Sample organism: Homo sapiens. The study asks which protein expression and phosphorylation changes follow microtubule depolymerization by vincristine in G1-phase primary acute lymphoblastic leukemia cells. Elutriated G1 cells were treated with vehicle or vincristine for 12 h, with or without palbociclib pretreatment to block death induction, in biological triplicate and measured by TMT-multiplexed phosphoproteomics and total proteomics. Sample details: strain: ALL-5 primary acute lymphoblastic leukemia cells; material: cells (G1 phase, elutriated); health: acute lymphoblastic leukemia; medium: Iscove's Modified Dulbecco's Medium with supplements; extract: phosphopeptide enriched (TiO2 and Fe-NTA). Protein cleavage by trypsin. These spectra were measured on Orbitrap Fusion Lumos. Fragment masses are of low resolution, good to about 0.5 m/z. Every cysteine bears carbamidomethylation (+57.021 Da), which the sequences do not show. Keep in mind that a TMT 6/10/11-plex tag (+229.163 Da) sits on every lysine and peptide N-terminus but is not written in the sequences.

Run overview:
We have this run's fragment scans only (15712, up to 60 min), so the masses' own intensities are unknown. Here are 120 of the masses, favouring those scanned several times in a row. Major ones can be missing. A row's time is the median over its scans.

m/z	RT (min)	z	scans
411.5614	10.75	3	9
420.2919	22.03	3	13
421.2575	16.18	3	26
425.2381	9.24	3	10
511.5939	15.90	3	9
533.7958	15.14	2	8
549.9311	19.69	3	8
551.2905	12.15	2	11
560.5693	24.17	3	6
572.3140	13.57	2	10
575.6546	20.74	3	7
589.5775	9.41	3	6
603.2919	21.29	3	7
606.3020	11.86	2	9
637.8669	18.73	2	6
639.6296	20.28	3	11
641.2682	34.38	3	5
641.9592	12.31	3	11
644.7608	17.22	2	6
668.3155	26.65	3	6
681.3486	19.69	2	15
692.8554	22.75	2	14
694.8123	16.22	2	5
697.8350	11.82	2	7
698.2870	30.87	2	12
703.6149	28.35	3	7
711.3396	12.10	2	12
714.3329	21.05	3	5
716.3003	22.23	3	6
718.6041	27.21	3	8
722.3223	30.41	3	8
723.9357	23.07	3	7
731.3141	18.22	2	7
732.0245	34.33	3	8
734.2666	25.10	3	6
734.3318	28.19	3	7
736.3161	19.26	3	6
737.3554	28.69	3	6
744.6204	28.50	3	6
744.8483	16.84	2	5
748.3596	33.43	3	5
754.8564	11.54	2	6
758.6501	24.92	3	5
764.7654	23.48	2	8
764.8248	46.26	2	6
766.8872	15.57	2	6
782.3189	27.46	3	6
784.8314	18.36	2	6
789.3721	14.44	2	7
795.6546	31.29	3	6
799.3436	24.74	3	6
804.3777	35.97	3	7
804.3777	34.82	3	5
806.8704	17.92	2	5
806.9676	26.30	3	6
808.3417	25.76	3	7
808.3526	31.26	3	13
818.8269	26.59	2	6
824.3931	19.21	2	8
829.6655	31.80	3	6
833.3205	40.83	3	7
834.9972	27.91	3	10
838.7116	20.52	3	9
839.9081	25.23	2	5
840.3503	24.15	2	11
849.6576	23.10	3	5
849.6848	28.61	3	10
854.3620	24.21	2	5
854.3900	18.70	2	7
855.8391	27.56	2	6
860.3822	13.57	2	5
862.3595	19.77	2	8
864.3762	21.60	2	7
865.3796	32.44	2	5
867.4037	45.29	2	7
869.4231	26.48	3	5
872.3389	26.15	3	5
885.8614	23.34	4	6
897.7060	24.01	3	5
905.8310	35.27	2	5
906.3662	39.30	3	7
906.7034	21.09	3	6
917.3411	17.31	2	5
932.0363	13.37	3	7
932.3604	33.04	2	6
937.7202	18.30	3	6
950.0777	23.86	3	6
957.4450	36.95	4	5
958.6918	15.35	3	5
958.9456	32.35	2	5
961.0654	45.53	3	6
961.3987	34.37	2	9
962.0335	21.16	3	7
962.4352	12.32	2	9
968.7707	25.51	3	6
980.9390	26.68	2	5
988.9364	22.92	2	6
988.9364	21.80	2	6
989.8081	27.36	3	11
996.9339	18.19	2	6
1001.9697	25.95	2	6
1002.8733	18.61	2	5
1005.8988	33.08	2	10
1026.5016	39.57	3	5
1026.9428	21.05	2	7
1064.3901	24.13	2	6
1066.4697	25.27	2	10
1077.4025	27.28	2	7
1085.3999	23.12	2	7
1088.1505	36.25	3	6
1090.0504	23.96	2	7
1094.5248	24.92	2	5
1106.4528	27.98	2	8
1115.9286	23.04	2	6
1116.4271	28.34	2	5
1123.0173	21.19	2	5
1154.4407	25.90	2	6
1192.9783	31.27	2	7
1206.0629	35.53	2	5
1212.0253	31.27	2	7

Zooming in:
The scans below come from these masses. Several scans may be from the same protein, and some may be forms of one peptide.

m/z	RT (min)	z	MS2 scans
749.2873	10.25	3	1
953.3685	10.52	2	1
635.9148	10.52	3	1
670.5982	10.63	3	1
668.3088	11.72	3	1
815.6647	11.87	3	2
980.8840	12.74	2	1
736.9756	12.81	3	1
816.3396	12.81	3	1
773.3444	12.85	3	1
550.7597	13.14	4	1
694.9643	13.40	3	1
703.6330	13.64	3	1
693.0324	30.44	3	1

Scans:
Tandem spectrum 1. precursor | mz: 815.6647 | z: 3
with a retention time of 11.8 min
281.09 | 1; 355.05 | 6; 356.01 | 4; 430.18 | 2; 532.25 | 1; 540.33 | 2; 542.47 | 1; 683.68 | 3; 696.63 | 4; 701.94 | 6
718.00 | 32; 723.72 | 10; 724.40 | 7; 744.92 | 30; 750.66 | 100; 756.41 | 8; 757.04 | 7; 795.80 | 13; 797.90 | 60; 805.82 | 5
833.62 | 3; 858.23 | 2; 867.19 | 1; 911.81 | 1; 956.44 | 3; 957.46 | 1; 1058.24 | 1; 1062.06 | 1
Top candidate: RRPS[+79.9663]GSEQS[+79.9663]DNESVQS[+79.9663]GR
Posterior probability: 35%
Close rivals: RRPS[+79.9663]GSEQS[+79.9663]DNES[+79.9663]VQSGR [25%]; RRPSGS[+79.9663]EQS[+79.9663]DNESVQS[+79.9663]GR [10%]; RRPSGS[+79.9663]EQS[+79.9663]DNES[+79.9663]VQSGR [10%]
The peaks do not settle the modification site.
Peak annotations (top candidate): 355.05 (b4-H3PO4 2+), 683.68 (y11 2+), 696.63 (b10-H3PO4 2+), 744.92 (b10 2+), 956.44 (y8), 957.46 (y8 13C)

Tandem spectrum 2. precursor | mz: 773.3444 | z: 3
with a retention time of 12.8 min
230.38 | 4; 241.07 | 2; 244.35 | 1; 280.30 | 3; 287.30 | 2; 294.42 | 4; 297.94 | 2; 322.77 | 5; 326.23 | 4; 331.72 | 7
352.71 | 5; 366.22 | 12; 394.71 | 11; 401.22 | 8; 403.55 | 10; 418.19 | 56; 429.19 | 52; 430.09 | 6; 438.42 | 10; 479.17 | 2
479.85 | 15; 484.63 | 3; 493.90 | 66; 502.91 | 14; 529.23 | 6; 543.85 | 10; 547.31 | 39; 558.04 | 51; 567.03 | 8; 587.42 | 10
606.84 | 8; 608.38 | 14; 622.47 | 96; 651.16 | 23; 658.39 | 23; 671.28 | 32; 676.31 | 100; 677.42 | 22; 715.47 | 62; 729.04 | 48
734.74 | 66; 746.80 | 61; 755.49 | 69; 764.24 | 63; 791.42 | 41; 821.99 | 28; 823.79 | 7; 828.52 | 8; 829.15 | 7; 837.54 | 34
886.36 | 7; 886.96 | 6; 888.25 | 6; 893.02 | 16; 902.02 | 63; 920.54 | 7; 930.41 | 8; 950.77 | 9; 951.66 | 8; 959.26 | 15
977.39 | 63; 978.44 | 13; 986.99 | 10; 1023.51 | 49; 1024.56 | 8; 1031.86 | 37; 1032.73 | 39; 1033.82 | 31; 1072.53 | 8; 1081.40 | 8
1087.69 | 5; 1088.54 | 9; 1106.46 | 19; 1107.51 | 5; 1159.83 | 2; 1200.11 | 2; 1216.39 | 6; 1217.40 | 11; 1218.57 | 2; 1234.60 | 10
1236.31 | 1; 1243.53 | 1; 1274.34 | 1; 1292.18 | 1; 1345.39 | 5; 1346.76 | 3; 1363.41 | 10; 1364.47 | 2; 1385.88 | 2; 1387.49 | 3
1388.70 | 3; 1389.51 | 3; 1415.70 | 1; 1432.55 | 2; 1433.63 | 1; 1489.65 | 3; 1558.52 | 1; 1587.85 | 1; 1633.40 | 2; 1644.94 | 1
Top candidate: KGSGS[+79.9663]EQEGEDEEGGER
Posterior probability: 98%
Peak annotations: 294.42 (b1 2+), 322.77 (b2 2+), 366.22 (b3 2+), 394.71 (b4 2+), 401.22 (y4-NH3), 418.19 (y4), 429.19 (b5-H3PO4 2+), 493.90 (b6-H3PO4 2+), 529.23 (y5-H2O), 547.31 (y5), 558.04 (b7-H3PO4 2+), 587.42 (b1), 606.84 (b7 2+), 622.47 (b8-H3PO4 2+), 651.16 (b9-H3PO4 2+), 658.39 (y6-H2O), 671.28 (b8 2+), 676.31 (y6), 677.42 (y6 13C), 715.47 (b10-H3PO4 2+), 755.49 (b10-H2O 2+), 764.24 (b10 2+), 791.42 (y7), 821.99 (b11 2+), 837.54 (b12-H3PO4 2+ or y15 2+), 886.36 (b12 2+), 902.02 (b13-H3PO4 2+), 930.41 (b14-H3PO4 2+), 950.77 (b13 2+), 959.26 (b15-H3PO4 2+), 977.39 (y9), 978.44 (y9 13C), 1023.51 (b16-H3PO4 2+), 1072.53 (b16 2+), 1106.46 (y10), 1107.51 (y10 13C), 1217.40 (y11-NH3), 1218.57 (y11-NH3 13C), 1234.60 (y11), 1363.41 (y12), 1364.47 (y12 13C), 1432.55 (y13-H3PO4), 1433.63 (y13-H3PO4 13C), 1489.65 (y14-H3PO4)

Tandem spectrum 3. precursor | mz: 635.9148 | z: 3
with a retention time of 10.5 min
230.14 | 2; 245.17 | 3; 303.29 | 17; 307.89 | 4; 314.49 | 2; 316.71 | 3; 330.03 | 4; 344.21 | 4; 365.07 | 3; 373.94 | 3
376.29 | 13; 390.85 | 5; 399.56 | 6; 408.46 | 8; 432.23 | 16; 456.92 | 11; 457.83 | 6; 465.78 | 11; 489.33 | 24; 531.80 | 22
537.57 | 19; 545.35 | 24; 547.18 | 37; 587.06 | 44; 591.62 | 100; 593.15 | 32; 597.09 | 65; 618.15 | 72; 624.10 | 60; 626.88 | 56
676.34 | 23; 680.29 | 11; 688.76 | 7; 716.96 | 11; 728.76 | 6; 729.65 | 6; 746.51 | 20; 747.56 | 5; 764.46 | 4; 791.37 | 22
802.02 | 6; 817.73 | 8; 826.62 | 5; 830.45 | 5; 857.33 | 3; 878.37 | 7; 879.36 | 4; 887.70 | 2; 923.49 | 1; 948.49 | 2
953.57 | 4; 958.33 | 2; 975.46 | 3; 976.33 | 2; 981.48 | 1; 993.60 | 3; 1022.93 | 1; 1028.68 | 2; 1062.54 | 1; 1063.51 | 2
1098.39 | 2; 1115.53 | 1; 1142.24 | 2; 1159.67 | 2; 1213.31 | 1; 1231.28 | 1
Top candidate: NSNSNS[+79.9663]DSDEDEQR
Posterior probability: 85%
Close rivals: NSNS[+79.9663]NSDSDEDEQR [10%]
The peaks do not settle the modification site.
Peak annotations (top candidate): 303.29 (y2), 344.21 (b1), 432.23 (y3), 465.78 (b7-H3PO4 2+), 531.80 (y9-H3PO4 2+), 545.35 (b3), 547.18 (y4), 676.34 (y5), 680.29 (b10 2+), 728.76 (b11-H2O 2+), 746.51 (b5), 747.56 (b5 13C), 791.37 (y6), 817.73 (b13-H3PO4 2+), 857.33 (b13-H2O 2+), 878.37 (y7), 879.36 (y7 13C), 975.46 (y8-H2O), 976.33 (y8-H2O 13C), 1062.54 (y9-H3PO4), 1098.39 (b8-NH3), 1115.53 (b8)

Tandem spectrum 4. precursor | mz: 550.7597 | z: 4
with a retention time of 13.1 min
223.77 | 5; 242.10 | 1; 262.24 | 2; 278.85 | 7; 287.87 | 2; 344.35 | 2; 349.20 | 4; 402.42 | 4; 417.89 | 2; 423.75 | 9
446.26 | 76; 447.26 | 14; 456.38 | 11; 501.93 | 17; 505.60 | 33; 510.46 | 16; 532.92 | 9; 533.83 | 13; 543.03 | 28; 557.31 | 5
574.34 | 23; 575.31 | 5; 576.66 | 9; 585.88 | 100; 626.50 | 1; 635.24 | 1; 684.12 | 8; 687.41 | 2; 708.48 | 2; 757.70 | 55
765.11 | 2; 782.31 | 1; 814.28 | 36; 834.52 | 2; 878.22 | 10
Top candidate: RHS[+79.9663]M[+15.9949]REEDFIQPSSR
Posterior probability: 99%
Peak annotations: 223.77 (y4 2+), 349.20 (y3), 423.75 (b8-H3PO4 3+), 446.26 (y4), 447.26 (y4 13C), 456.38 (b8 3+), 505.60 (b9 3+), 510.46 (b10-H3PO4 3+), 543.03 (b10 3+), 557.31 (y5-NH3), 574.34 (y5), 575.31 (y5 13C), 585.88 (b11 3+), 684.12 (b8 2+), 757.70 (b9 2+), 765.11 (b10-H3PO4 2+), 814.28 (b10 2+), 834.52 (y7), 878.22 (b11 2+)

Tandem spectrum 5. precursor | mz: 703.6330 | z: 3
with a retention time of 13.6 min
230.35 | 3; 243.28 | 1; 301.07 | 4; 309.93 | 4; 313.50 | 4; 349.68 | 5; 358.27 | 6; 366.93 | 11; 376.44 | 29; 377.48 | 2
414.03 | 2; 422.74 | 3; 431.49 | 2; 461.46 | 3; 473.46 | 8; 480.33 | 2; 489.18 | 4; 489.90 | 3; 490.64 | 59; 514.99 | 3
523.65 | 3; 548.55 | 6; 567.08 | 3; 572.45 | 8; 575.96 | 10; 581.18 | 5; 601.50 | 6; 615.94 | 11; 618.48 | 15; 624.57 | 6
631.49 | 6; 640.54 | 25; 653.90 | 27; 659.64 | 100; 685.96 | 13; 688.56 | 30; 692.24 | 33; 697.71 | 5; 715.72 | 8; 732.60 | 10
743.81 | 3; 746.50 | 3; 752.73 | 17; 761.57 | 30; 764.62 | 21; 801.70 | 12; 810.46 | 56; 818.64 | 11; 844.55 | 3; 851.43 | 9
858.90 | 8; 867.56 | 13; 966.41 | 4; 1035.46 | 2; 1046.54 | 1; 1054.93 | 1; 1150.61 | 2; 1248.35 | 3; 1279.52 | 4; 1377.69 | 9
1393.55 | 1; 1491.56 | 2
Top candidate: CASSESDS[+79.9663]DENQNK
Posterior probability: 80%
Close rivals: CASSES[+79.9663]DSDENQNK [10%]; CASS[+79.9663]ESDSDENQNK [5%]
The peaks do not settle the modification site.
Peak annotations (top candidate): 309.93 (y3 2+), 366.93 (y4 2+), 376.44 (y1), 377.48 (y1 13C), 461.46 (b2), 473.46 (y2-NH3), 489.18 (y6 2+), 490.64 (y2), 523.65 (y7-H3PO4 2+), 548.55 (b3), 572.45 (y7 2+), 575.96 (b9-H3PO4 2+), 581.18 (y8-H3PO4 2+), 601.50 (y3-NH3), 615.94 (b9-H2O 2+), 618.48 (y3), 624.57 (y9-H3PO4 2+), 640.54 (b10-H3PO4 2+), 732.60 (y4), 761.57 (b12-H3PO4 2+), 764.62 (b5), 801.70 (b12-H2O 2+), 810.46 (b12 2+), 818.64 (b13-H3PO4 2+), 844.55 (y5-NH3), 851.43 (b6), 867.56 (b13 2+), 966.41 (b7), 1035.46 (b8-H3PO4), 1150.61 (b9-H3PO4), 1279.52 (b10-H3PO4), 1377.69 (b10), 1393.55 (b11-H3PO4), 1491.56 (b11)

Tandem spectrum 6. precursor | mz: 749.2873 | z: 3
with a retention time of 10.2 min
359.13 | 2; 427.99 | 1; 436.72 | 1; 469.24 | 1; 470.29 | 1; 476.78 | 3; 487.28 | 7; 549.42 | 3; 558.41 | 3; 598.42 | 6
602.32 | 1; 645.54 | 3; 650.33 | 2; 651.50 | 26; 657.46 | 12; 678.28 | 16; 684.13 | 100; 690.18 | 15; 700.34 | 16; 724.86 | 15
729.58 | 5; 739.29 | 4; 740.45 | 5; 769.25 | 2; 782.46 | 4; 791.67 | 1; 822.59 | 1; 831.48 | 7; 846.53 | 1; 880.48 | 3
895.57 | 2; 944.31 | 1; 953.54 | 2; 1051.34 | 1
Top candidate: RQRS[+79.9663]DQDS[+79.9663]DS[+79.9663]DQPSR
Posterior probability: 85%
Peak annotations: 476.78 (b5 2+), 487.28 (y4), 549.42 (b7-H3PO4 2+), 598.42 (b7 2+), 690.18 (b9-H3PO4 2+), 831.48 (b11-H3PO4 2+), 880.48 (b11 2+), 895.57 (b12-H3PO4 2+), 1051.34 (y8)

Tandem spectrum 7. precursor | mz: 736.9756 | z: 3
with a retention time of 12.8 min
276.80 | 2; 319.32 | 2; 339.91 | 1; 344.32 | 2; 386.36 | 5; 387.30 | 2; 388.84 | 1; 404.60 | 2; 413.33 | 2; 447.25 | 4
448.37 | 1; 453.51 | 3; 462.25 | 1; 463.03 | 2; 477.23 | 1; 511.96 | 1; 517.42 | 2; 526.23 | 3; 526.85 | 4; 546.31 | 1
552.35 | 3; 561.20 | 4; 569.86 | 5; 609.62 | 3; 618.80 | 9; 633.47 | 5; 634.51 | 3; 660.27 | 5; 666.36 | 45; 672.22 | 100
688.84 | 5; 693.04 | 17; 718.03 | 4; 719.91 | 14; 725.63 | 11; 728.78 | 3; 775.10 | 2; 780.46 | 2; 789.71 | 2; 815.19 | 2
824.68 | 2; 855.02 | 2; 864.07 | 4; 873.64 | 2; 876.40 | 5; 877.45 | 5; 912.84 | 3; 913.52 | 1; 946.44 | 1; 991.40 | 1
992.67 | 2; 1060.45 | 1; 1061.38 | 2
Top candidate: RPS[+79.9663]GSEQS[+79.9663]DNESVQSGR
Posterior probability: 75%
Close rivals: RPSGS[+79.9663]EQS[+79.9663]DNESVQSGR [20%]
The peaks do not settle the modification site.
Peak annotations (top candidate): 386.36 (b1), 447.25 (y4), 448.37 (y4 13C), 552.35 (b3-H3PO4), 561.20 (b8-H3PO4 2+), 633.47 (y6), 634.51 (y6 13C), 876.40 (y8)

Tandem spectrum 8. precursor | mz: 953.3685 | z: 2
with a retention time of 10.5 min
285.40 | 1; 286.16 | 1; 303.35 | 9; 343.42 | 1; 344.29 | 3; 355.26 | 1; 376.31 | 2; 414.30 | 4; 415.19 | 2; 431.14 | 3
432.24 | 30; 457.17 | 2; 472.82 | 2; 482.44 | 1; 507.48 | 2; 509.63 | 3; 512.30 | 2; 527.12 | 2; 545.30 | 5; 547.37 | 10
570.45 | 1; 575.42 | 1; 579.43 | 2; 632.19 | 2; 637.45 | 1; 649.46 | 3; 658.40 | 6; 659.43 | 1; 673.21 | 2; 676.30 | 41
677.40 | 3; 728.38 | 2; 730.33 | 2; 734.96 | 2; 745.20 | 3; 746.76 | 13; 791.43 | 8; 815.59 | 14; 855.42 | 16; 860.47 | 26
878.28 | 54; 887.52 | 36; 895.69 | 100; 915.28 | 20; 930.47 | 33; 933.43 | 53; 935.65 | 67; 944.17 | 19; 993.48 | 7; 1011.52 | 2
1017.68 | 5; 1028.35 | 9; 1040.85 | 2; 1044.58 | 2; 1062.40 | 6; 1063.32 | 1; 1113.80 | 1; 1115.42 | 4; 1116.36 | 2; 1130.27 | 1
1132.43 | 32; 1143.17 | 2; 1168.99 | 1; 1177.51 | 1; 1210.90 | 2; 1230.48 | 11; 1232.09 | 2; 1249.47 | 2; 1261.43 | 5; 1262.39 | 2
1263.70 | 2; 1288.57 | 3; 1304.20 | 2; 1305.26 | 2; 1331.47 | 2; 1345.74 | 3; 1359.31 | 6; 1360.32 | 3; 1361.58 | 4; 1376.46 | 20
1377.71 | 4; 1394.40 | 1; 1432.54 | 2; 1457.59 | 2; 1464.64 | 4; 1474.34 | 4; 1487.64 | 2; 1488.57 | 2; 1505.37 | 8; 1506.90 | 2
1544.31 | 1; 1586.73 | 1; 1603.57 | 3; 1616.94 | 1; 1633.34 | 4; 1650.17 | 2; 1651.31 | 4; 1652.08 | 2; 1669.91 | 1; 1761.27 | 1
The same neutral mass as scan 3, at another charge and at about the same time. Shared peaks include that scan's b5, b8, y2, y3, y4, y5, y6 and y7.
Top candidate: NSNSNS[+79.9663]DSDEDEQR
Posterior probability: 70%
Close rivals: NSNS[+79.9663]NSDSDEDEQR [25%]
The peaks do not settle the modification site.
Peak annotations (top candidate): 303.35 (y2), 344.29 (b1), 432.24 (y3), 545.30 (b3), 547.37 (y4), 658.40 (y5-H2O), 659.43 (y5-H2O 13C), 676.30 (y5), 677.40 (y5 13C), 746.76 (b5), 791.43 (y6), 815.59 (b6-H3PO4), 860.47 (y7-H2O), 878.28 (y7), 930.47 (b7-H3PO4), 944.17 (precursor-H2O 2+), 993.48 (y8), 1017.68 (b8-H3PO4), 1028.35 (b7), 1062.40 (y9-H3PO4), 1063.32 (y9-H3PO4 13C), 1115.42 (b8), 1116.36 (b8 13C), 1132.43 (b9-H3PO4), 1230.48 (b9), 1261.43 (b10-H3PO4), 1262.39 (b10-H3PO4 13C), 1331.47 (a10), 1361.58 (y11), 1376.46 (b11-H3PO4), 1464.64 (y13-H3PO4), 1603.57 (b12)

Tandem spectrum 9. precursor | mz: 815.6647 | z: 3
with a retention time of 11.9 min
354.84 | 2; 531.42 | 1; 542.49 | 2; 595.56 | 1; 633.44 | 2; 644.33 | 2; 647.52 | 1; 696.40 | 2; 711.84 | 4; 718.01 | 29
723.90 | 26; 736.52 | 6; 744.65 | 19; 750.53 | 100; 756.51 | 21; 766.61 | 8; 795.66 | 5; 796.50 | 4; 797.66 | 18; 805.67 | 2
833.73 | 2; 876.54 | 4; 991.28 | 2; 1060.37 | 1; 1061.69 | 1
Top candidate: RRPS[+79.9663]GS[+79.9663]EQS[+79.9663]DNESVQSGR
Posterior probability: 80%
Peak annotations: 354.84 (b4-H3PO4 2+), 542.49 (b2), 633.44 (y6), 736.52 (b10-H3PO4 2+), 744.65 (y7-H2O), 876.54 (y8), 1061.69 (b7-H3PO4)

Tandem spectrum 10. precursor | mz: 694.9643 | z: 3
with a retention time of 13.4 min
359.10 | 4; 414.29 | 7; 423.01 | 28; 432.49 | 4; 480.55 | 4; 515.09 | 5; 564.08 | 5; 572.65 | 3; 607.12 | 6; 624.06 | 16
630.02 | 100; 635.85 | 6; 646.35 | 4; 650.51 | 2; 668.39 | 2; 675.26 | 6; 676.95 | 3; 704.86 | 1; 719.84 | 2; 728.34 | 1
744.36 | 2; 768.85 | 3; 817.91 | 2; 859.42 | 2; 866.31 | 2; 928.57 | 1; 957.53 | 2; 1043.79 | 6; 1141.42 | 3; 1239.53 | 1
Top candidate: SDQDS[+79.9663]DS[+79.9663]DQPSRK
Posterior probability: 95%
Peak annotations: 359.10 (y4 2+), 414.29 (b2-H2O), 423.01 (y5 2+), 432.49 (b2), 480.55 (y6 2+), 515.09 (y7-H3PO4 2+), 564.08 (y7 2+), 572.65 (y8-H3PO4 2+), 859.42 (b6-H3PO4), 957.53 (b6), 1141.42 (b8-H3PO4), 1239.53 (b8)

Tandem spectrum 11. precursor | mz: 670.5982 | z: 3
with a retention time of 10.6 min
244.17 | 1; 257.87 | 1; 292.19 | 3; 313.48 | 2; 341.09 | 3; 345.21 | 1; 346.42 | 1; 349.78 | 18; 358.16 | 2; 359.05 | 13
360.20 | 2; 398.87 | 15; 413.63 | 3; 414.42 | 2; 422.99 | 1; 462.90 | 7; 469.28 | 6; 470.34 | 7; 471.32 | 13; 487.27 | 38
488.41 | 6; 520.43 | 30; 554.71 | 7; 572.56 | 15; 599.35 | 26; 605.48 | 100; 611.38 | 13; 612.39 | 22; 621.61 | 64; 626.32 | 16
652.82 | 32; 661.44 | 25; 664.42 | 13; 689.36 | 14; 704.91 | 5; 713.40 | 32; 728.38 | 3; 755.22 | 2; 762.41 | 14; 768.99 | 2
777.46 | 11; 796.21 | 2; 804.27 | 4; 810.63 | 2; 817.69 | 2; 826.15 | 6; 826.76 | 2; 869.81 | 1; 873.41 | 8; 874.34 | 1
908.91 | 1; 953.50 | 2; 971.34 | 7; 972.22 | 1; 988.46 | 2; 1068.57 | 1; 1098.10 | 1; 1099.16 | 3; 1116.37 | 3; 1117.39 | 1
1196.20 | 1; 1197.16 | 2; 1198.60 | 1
Top candidate: QRS[+79.9663]DQDS[+79.9663]DSDQPSR
Posterior probability: 99%
Peak annotations: 292.19 (b3-H3PO4 2+), 349.78 (b4-H3PO4 2+), 359.05 (y3), 360.20 (y3 13C), 398.87 (b4 2+), 413.63 (b5-H3PO4 2+), 462.90 (b5 2+), 469.28 (y4-H2O), 470.34 (y4-NH3), 471.32 (b6-H3PO4 2+), 487.27 (y4), 488.41 (y4 13C), 520.43 (b6 2+), 554.71 (b7-H3PO4 2+), 612.39 (b8-H3PO4 2+), 661.44 (b8 2+), 689.36 (y6), 704.91 (b9 2+), 713.40 (b10-H3PO4 2+), 762.41 (b10 2+), 777.46 (b11-H3PO4 2+), 796.21 (b4), 804.27 (y7), 873.41 (y8-H3PO4), 874.34 (y8-H3PO4 13C), 971.34 (y8), 972.22 (y8 13C), 988.46 (y9-H3PO4), 1116.37 (y10-H3PO4), 1117.39 (y10-H3PO4 13C)

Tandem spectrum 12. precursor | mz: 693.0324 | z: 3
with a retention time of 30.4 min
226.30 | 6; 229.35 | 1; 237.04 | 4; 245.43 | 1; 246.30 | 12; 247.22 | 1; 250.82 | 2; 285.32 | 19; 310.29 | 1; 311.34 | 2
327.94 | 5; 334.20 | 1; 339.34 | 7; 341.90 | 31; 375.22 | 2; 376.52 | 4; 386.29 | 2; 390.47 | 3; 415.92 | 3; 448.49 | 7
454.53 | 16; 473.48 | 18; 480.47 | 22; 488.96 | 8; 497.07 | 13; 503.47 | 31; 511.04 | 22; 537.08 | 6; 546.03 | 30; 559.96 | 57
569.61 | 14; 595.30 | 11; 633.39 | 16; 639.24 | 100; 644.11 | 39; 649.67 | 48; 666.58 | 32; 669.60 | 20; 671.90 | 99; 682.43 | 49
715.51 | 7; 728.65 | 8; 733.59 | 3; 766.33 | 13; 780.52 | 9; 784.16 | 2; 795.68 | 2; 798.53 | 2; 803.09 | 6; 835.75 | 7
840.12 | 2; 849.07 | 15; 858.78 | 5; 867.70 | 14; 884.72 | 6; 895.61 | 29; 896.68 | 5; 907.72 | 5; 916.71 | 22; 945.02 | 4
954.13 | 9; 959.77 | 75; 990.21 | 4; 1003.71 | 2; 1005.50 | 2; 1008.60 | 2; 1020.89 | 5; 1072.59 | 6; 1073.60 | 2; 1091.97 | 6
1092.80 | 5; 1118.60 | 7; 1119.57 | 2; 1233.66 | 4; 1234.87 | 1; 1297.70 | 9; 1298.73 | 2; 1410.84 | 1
Top candidate: RNS[+79.9663]LPQIPM[+15.9949]LNLEAR
Posterior probability: 99%
Peak annotations: 246.30 (y2), 250.82 (b2 2+), 285.32 (b3-H3PO4 2+), 341.90 (b4-H3PO4 2+), 375.22 (y3), 386.29 (b1), 390.47 (b5-H3PO4 2+), 454.53 (b6-H3PO4 2+), 480.47 (y8 2+), 503.47 (b6 2+), 511.04 (b7-H3PO4 2+), 537.08 (y9 2+), 559.96 (b7 2+), 639.24 (a3), 649.67 (y11 2+), 715.51 (y6), 780.52 (b4 or y13-H2O 2+), 795.68 (b11 2+), 803.09 (b12-H3PO4 2+), 867.70 (b13-H3PO4 2+), 916.71 (b13 2+), 959.77 (y8), 1005.50 (b6), 1072.59 (y9), 1073.60 (y9 13C), 1118.60 (b7), 1119.57 (b7 13C), 1297.70 (y11), 1298.73 (y11 13C), 1410.84 (y12)

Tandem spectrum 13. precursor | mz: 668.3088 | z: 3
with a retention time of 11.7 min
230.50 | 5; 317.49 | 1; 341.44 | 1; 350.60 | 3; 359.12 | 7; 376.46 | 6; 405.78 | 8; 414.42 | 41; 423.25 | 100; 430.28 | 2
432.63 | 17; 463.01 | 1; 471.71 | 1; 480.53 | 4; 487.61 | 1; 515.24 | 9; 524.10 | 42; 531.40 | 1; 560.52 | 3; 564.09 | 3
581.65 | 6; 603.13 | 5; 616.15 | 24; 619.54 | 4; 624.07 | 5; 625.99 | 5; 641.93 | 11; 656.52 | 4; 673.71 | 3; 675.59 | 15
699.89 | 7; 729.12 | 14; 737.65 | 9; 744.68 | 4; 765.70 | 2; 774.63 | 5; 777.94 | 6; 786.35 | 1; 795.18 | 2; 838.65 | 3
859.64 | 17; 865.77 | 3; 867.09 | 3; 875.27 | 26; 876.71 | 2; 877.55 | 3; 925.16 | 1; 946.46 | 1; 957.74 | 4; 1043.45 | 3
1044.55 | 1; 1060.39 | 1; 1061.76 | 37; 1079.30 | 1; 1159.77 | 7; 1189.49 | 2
Relative to scan 10, the neutral mass is about 79.97 Da lighter. Recurring here: scan 10's b2, b6, y4 2+, y5 2+ and y6 2+. Shifted by that mass, divided by the ion's charge: scan 10's b8 to 1159.77, y7 2+ to 524.10.
Top candidate: SDQDS[+79.9663]DSDQPSRK
Posterior probability: 90%
Close rivals: SDQDSDS[+79.9663]DQPSRK [5%]
The peaks do not settle the modification site.
Peak annotations (top candidate): 317.49 (b1), 359.12 (y4 2+), 376.46 (y1), 414.42 (b2-H2O), 423.25 (y5 2+), 432.63 (b2), 480.53 (y6 2+), 515.24 (y7-H2O 2+), 524.10 (y7 2+), 560.52 (b3), 581.65 (y8 2+), 616.15 (y9-H3PO4 2+), 619.54 (y3), 673.71 (y10-H3PO4 2+), 675.59 (b4), 737.65 (y11-H3PO4 2+), 744.68 (b5-H3PO4), 765.70 (b12-H3PO4 2+), 795.18 (y12-H3PO4 2+), 859.64 (b6-H3PO4), 957.74 (b6), 1061.76 (b8-H3PO4), 1159.77 (b8)

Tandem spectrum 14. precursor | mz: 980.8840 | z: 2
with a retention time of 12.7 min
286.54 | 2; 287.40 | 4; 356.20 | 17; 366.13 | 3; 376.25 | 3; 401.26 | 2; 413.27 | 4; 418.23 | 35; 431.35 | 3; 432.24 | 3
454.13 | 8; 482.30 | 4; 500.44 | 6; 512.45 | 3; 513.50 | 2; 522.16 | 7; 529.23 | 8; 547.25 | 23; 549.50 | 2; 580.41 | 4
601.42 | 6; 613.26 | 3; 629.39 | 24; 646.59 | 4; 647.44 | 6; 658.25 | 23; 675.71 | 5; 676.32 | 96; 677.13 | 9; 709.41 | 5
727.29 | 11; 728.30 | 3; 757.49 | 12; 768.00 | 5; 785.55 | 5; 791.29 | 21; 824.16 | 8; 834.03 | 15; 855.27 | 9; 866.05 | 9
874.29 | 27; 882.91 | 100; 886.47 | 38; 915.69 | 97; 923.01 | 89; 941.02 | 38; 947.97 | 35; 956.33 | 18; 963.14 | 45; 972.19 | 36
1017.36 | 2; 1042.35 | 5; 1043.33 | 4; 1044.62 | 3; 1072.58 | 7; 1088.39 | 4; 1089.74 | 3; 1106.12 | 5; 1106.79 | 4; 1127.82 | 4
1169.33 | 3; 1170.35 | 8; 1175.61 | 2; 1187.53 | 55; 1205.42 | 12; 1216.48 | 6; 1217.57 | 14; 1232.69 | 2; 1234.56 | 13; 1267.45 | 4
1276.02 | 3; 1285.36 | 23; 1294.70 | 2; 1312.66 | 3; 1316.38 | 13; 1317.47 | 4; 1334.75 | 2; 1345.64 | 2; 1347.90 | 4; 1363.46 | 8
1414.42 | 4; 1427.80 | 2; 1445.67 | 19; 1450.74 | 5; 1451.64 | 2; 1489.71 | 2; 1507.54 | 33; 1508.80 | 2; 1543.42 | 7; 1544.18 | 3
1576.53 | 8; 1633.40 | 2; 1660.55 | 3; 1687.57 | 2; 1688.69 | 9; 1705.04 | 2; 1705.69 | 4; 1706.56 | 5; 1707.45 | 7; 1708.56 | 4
Compared with scan 2, this peptide measures about 357.26 Da lighter. Shared peaks include that scan's y4, y5, y6, y7, y11 and y12.
Top candidate: GS[+79.9663]GSEQEGEDEEGGER
Posterior probability: 99%
Peak annotations: 356.20 (b2-H3PO4), 401.26 (y4-NH3), 413.27 (b3-H3PO4), 418.23 (y4), 454.13 (b2), 529.23 (y5-H2O), 547.25 (y5), 629.39 (b5-H3PO4), 658.25 (y6-H2O), 676.32 (y6), 677.13 (y6 13C), 709.41 (b5-H2O), 727.29 (b5), 728.30 (b5 13C), 757.49 (b6-H3PO4), 791.29 (y7), 855.27 (b6), 886.47 (b7-H3PO4), 956.33 (a7), 972.19 (precursor-H2O 2+), 1072.58 (b9-H3PO4), 1088.39 (y10-H2O), 1170.35 (b9), 1187.53 (b10-H3PO4), 1216.48 (y11-H2O), 1234.56 (y11), 1267.45 (b10-H2O), 1285.36 (b10), 1363.46 (y12), 1414.42 (b11), 1445.67 (b12-H3PO4), 1489.71 (y14-H2O), 1507.54 (y14), 1543.42 (b12), 1576.53 (y15-H3PO4), 1688.69 (b15-H3PO4)

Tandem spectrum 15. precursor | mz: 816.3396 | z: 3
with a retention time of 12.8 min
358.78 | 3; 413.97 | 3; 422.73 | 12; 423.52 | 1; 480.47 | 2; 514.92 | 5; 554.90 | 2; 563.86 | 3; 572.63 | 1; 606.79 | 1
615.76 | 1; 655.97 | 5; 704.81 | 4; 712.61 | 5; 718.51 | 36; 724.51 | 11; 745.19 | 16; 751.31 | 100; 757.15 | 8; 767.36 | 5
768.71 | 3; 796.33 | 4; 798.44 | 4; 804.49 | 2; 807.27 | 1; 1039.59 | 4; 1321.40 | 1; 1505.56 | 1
Relative to scan 10, the neutral mass is about 364.13 Da heavier. The peaks in common include that scan's y4 2+, y5 2+ and y7 2+. Shifted by that mass: that scan's b2 to 796.33 (b4 here), b6 to 1321.40 (b8 here).
Top candidate: QRS[+79.9663]DQDS[+79.9663]DS[+79.9663]DQPSRK
Posterior probability: 65%
Close rivals: QRSDQDS[+79.9663]DS[+79.9663]DQPS[+79.9663]RK [30%]
The peaks do not settle the modification site.
Peak annotations (top candidate): 358.78 (y4 2+), 413.97 (b5-H3PO4 2+), 422.73 (y5 2+), 514.92 (y7-H3PO4 2+), 554.90 (b7-H3PO4 2+), 563.86 (y7 2+), 655.97 (y9-H3PO4 2+), 704.81 (y9 2+), 745.19 (b9 2+), 796.33 (b4), 1039.59 (b6), 1321.40 (b8), 1505.56 (b10-H3PO4)

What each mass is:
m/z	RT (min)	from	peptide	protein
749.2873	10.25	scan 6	RQRS[+79.9663]DQDS[+79.9663]DS[+79.9663]DQPSR	CTR9
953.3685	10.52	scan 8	NSNSNS[+79.9663]DSDEDEQR (site uncertain)	CTR9
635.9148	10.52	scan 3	NSNSNS[+79.9663]DSDEDEQR (site uncertain)	CTR9
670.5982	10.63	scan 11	QRS[+79.9663]DQDS[+79.9663]DSDQPSR	CTR9
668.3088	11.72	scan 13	SDQDS[+79.9663]DSDQPSRK (site uncertain)	CTR9
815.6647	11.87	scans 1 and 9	RRPS[+79.9663]GS[+79.9663]EQS[+79.9663]DNESVQSGR (uncertain)	CTR9, if the peptide is right
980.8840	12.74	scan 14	GS[+79.9663]GSEQEGEDEEGGER	CTR9
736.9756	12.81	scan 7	RPS[+79.9663]GSEQS[+79.9663]DNESVQSGR (site uncertain)	CTR9
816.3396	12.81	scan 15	QRS[+79.9663]DQDS[+79.9663]DS[+79.9663]DQPSRK (site uncertain)	CTR9
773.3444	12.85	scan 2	KGSGS[+79.9663]EQEGEDEEGGER	CTR9
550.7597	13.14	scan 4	RHS[+79.9663]M[+15.9949]REEDFIQPSSR	PTK2B
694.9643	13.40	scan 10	SDQDS[+79.9663]DS[+79.9663]DQPSRK	CTR9
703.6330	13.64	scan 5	CASSESDS[+79.9663]DENQNK (site uncertain)	CTR9
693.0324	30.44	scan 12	RNS[+79.9663]LPQIPM[+15.9949]LNLEAR	PTK2B

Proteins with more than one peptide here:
- Scans 2, 3, 5, 6, 7, 8, 10, 11, 13, 14 and 15: 9 peptides of RNA polymerase-associated protein CTR9 homolog (CTR9, Q6PD62). These scans cover residues 939-955, 1036-1049, 1052-1065, 1078-1093 and 1095-1111 of its 1173 residues. Scans 1 and 9 may belong here too.
- Scans 4 and 12: 2 peptides of Protein-tyrosine kinase 2-beta (PTK2B, Q14289). These scans cover residues 373-387 and 776-790 of its 1009 residues.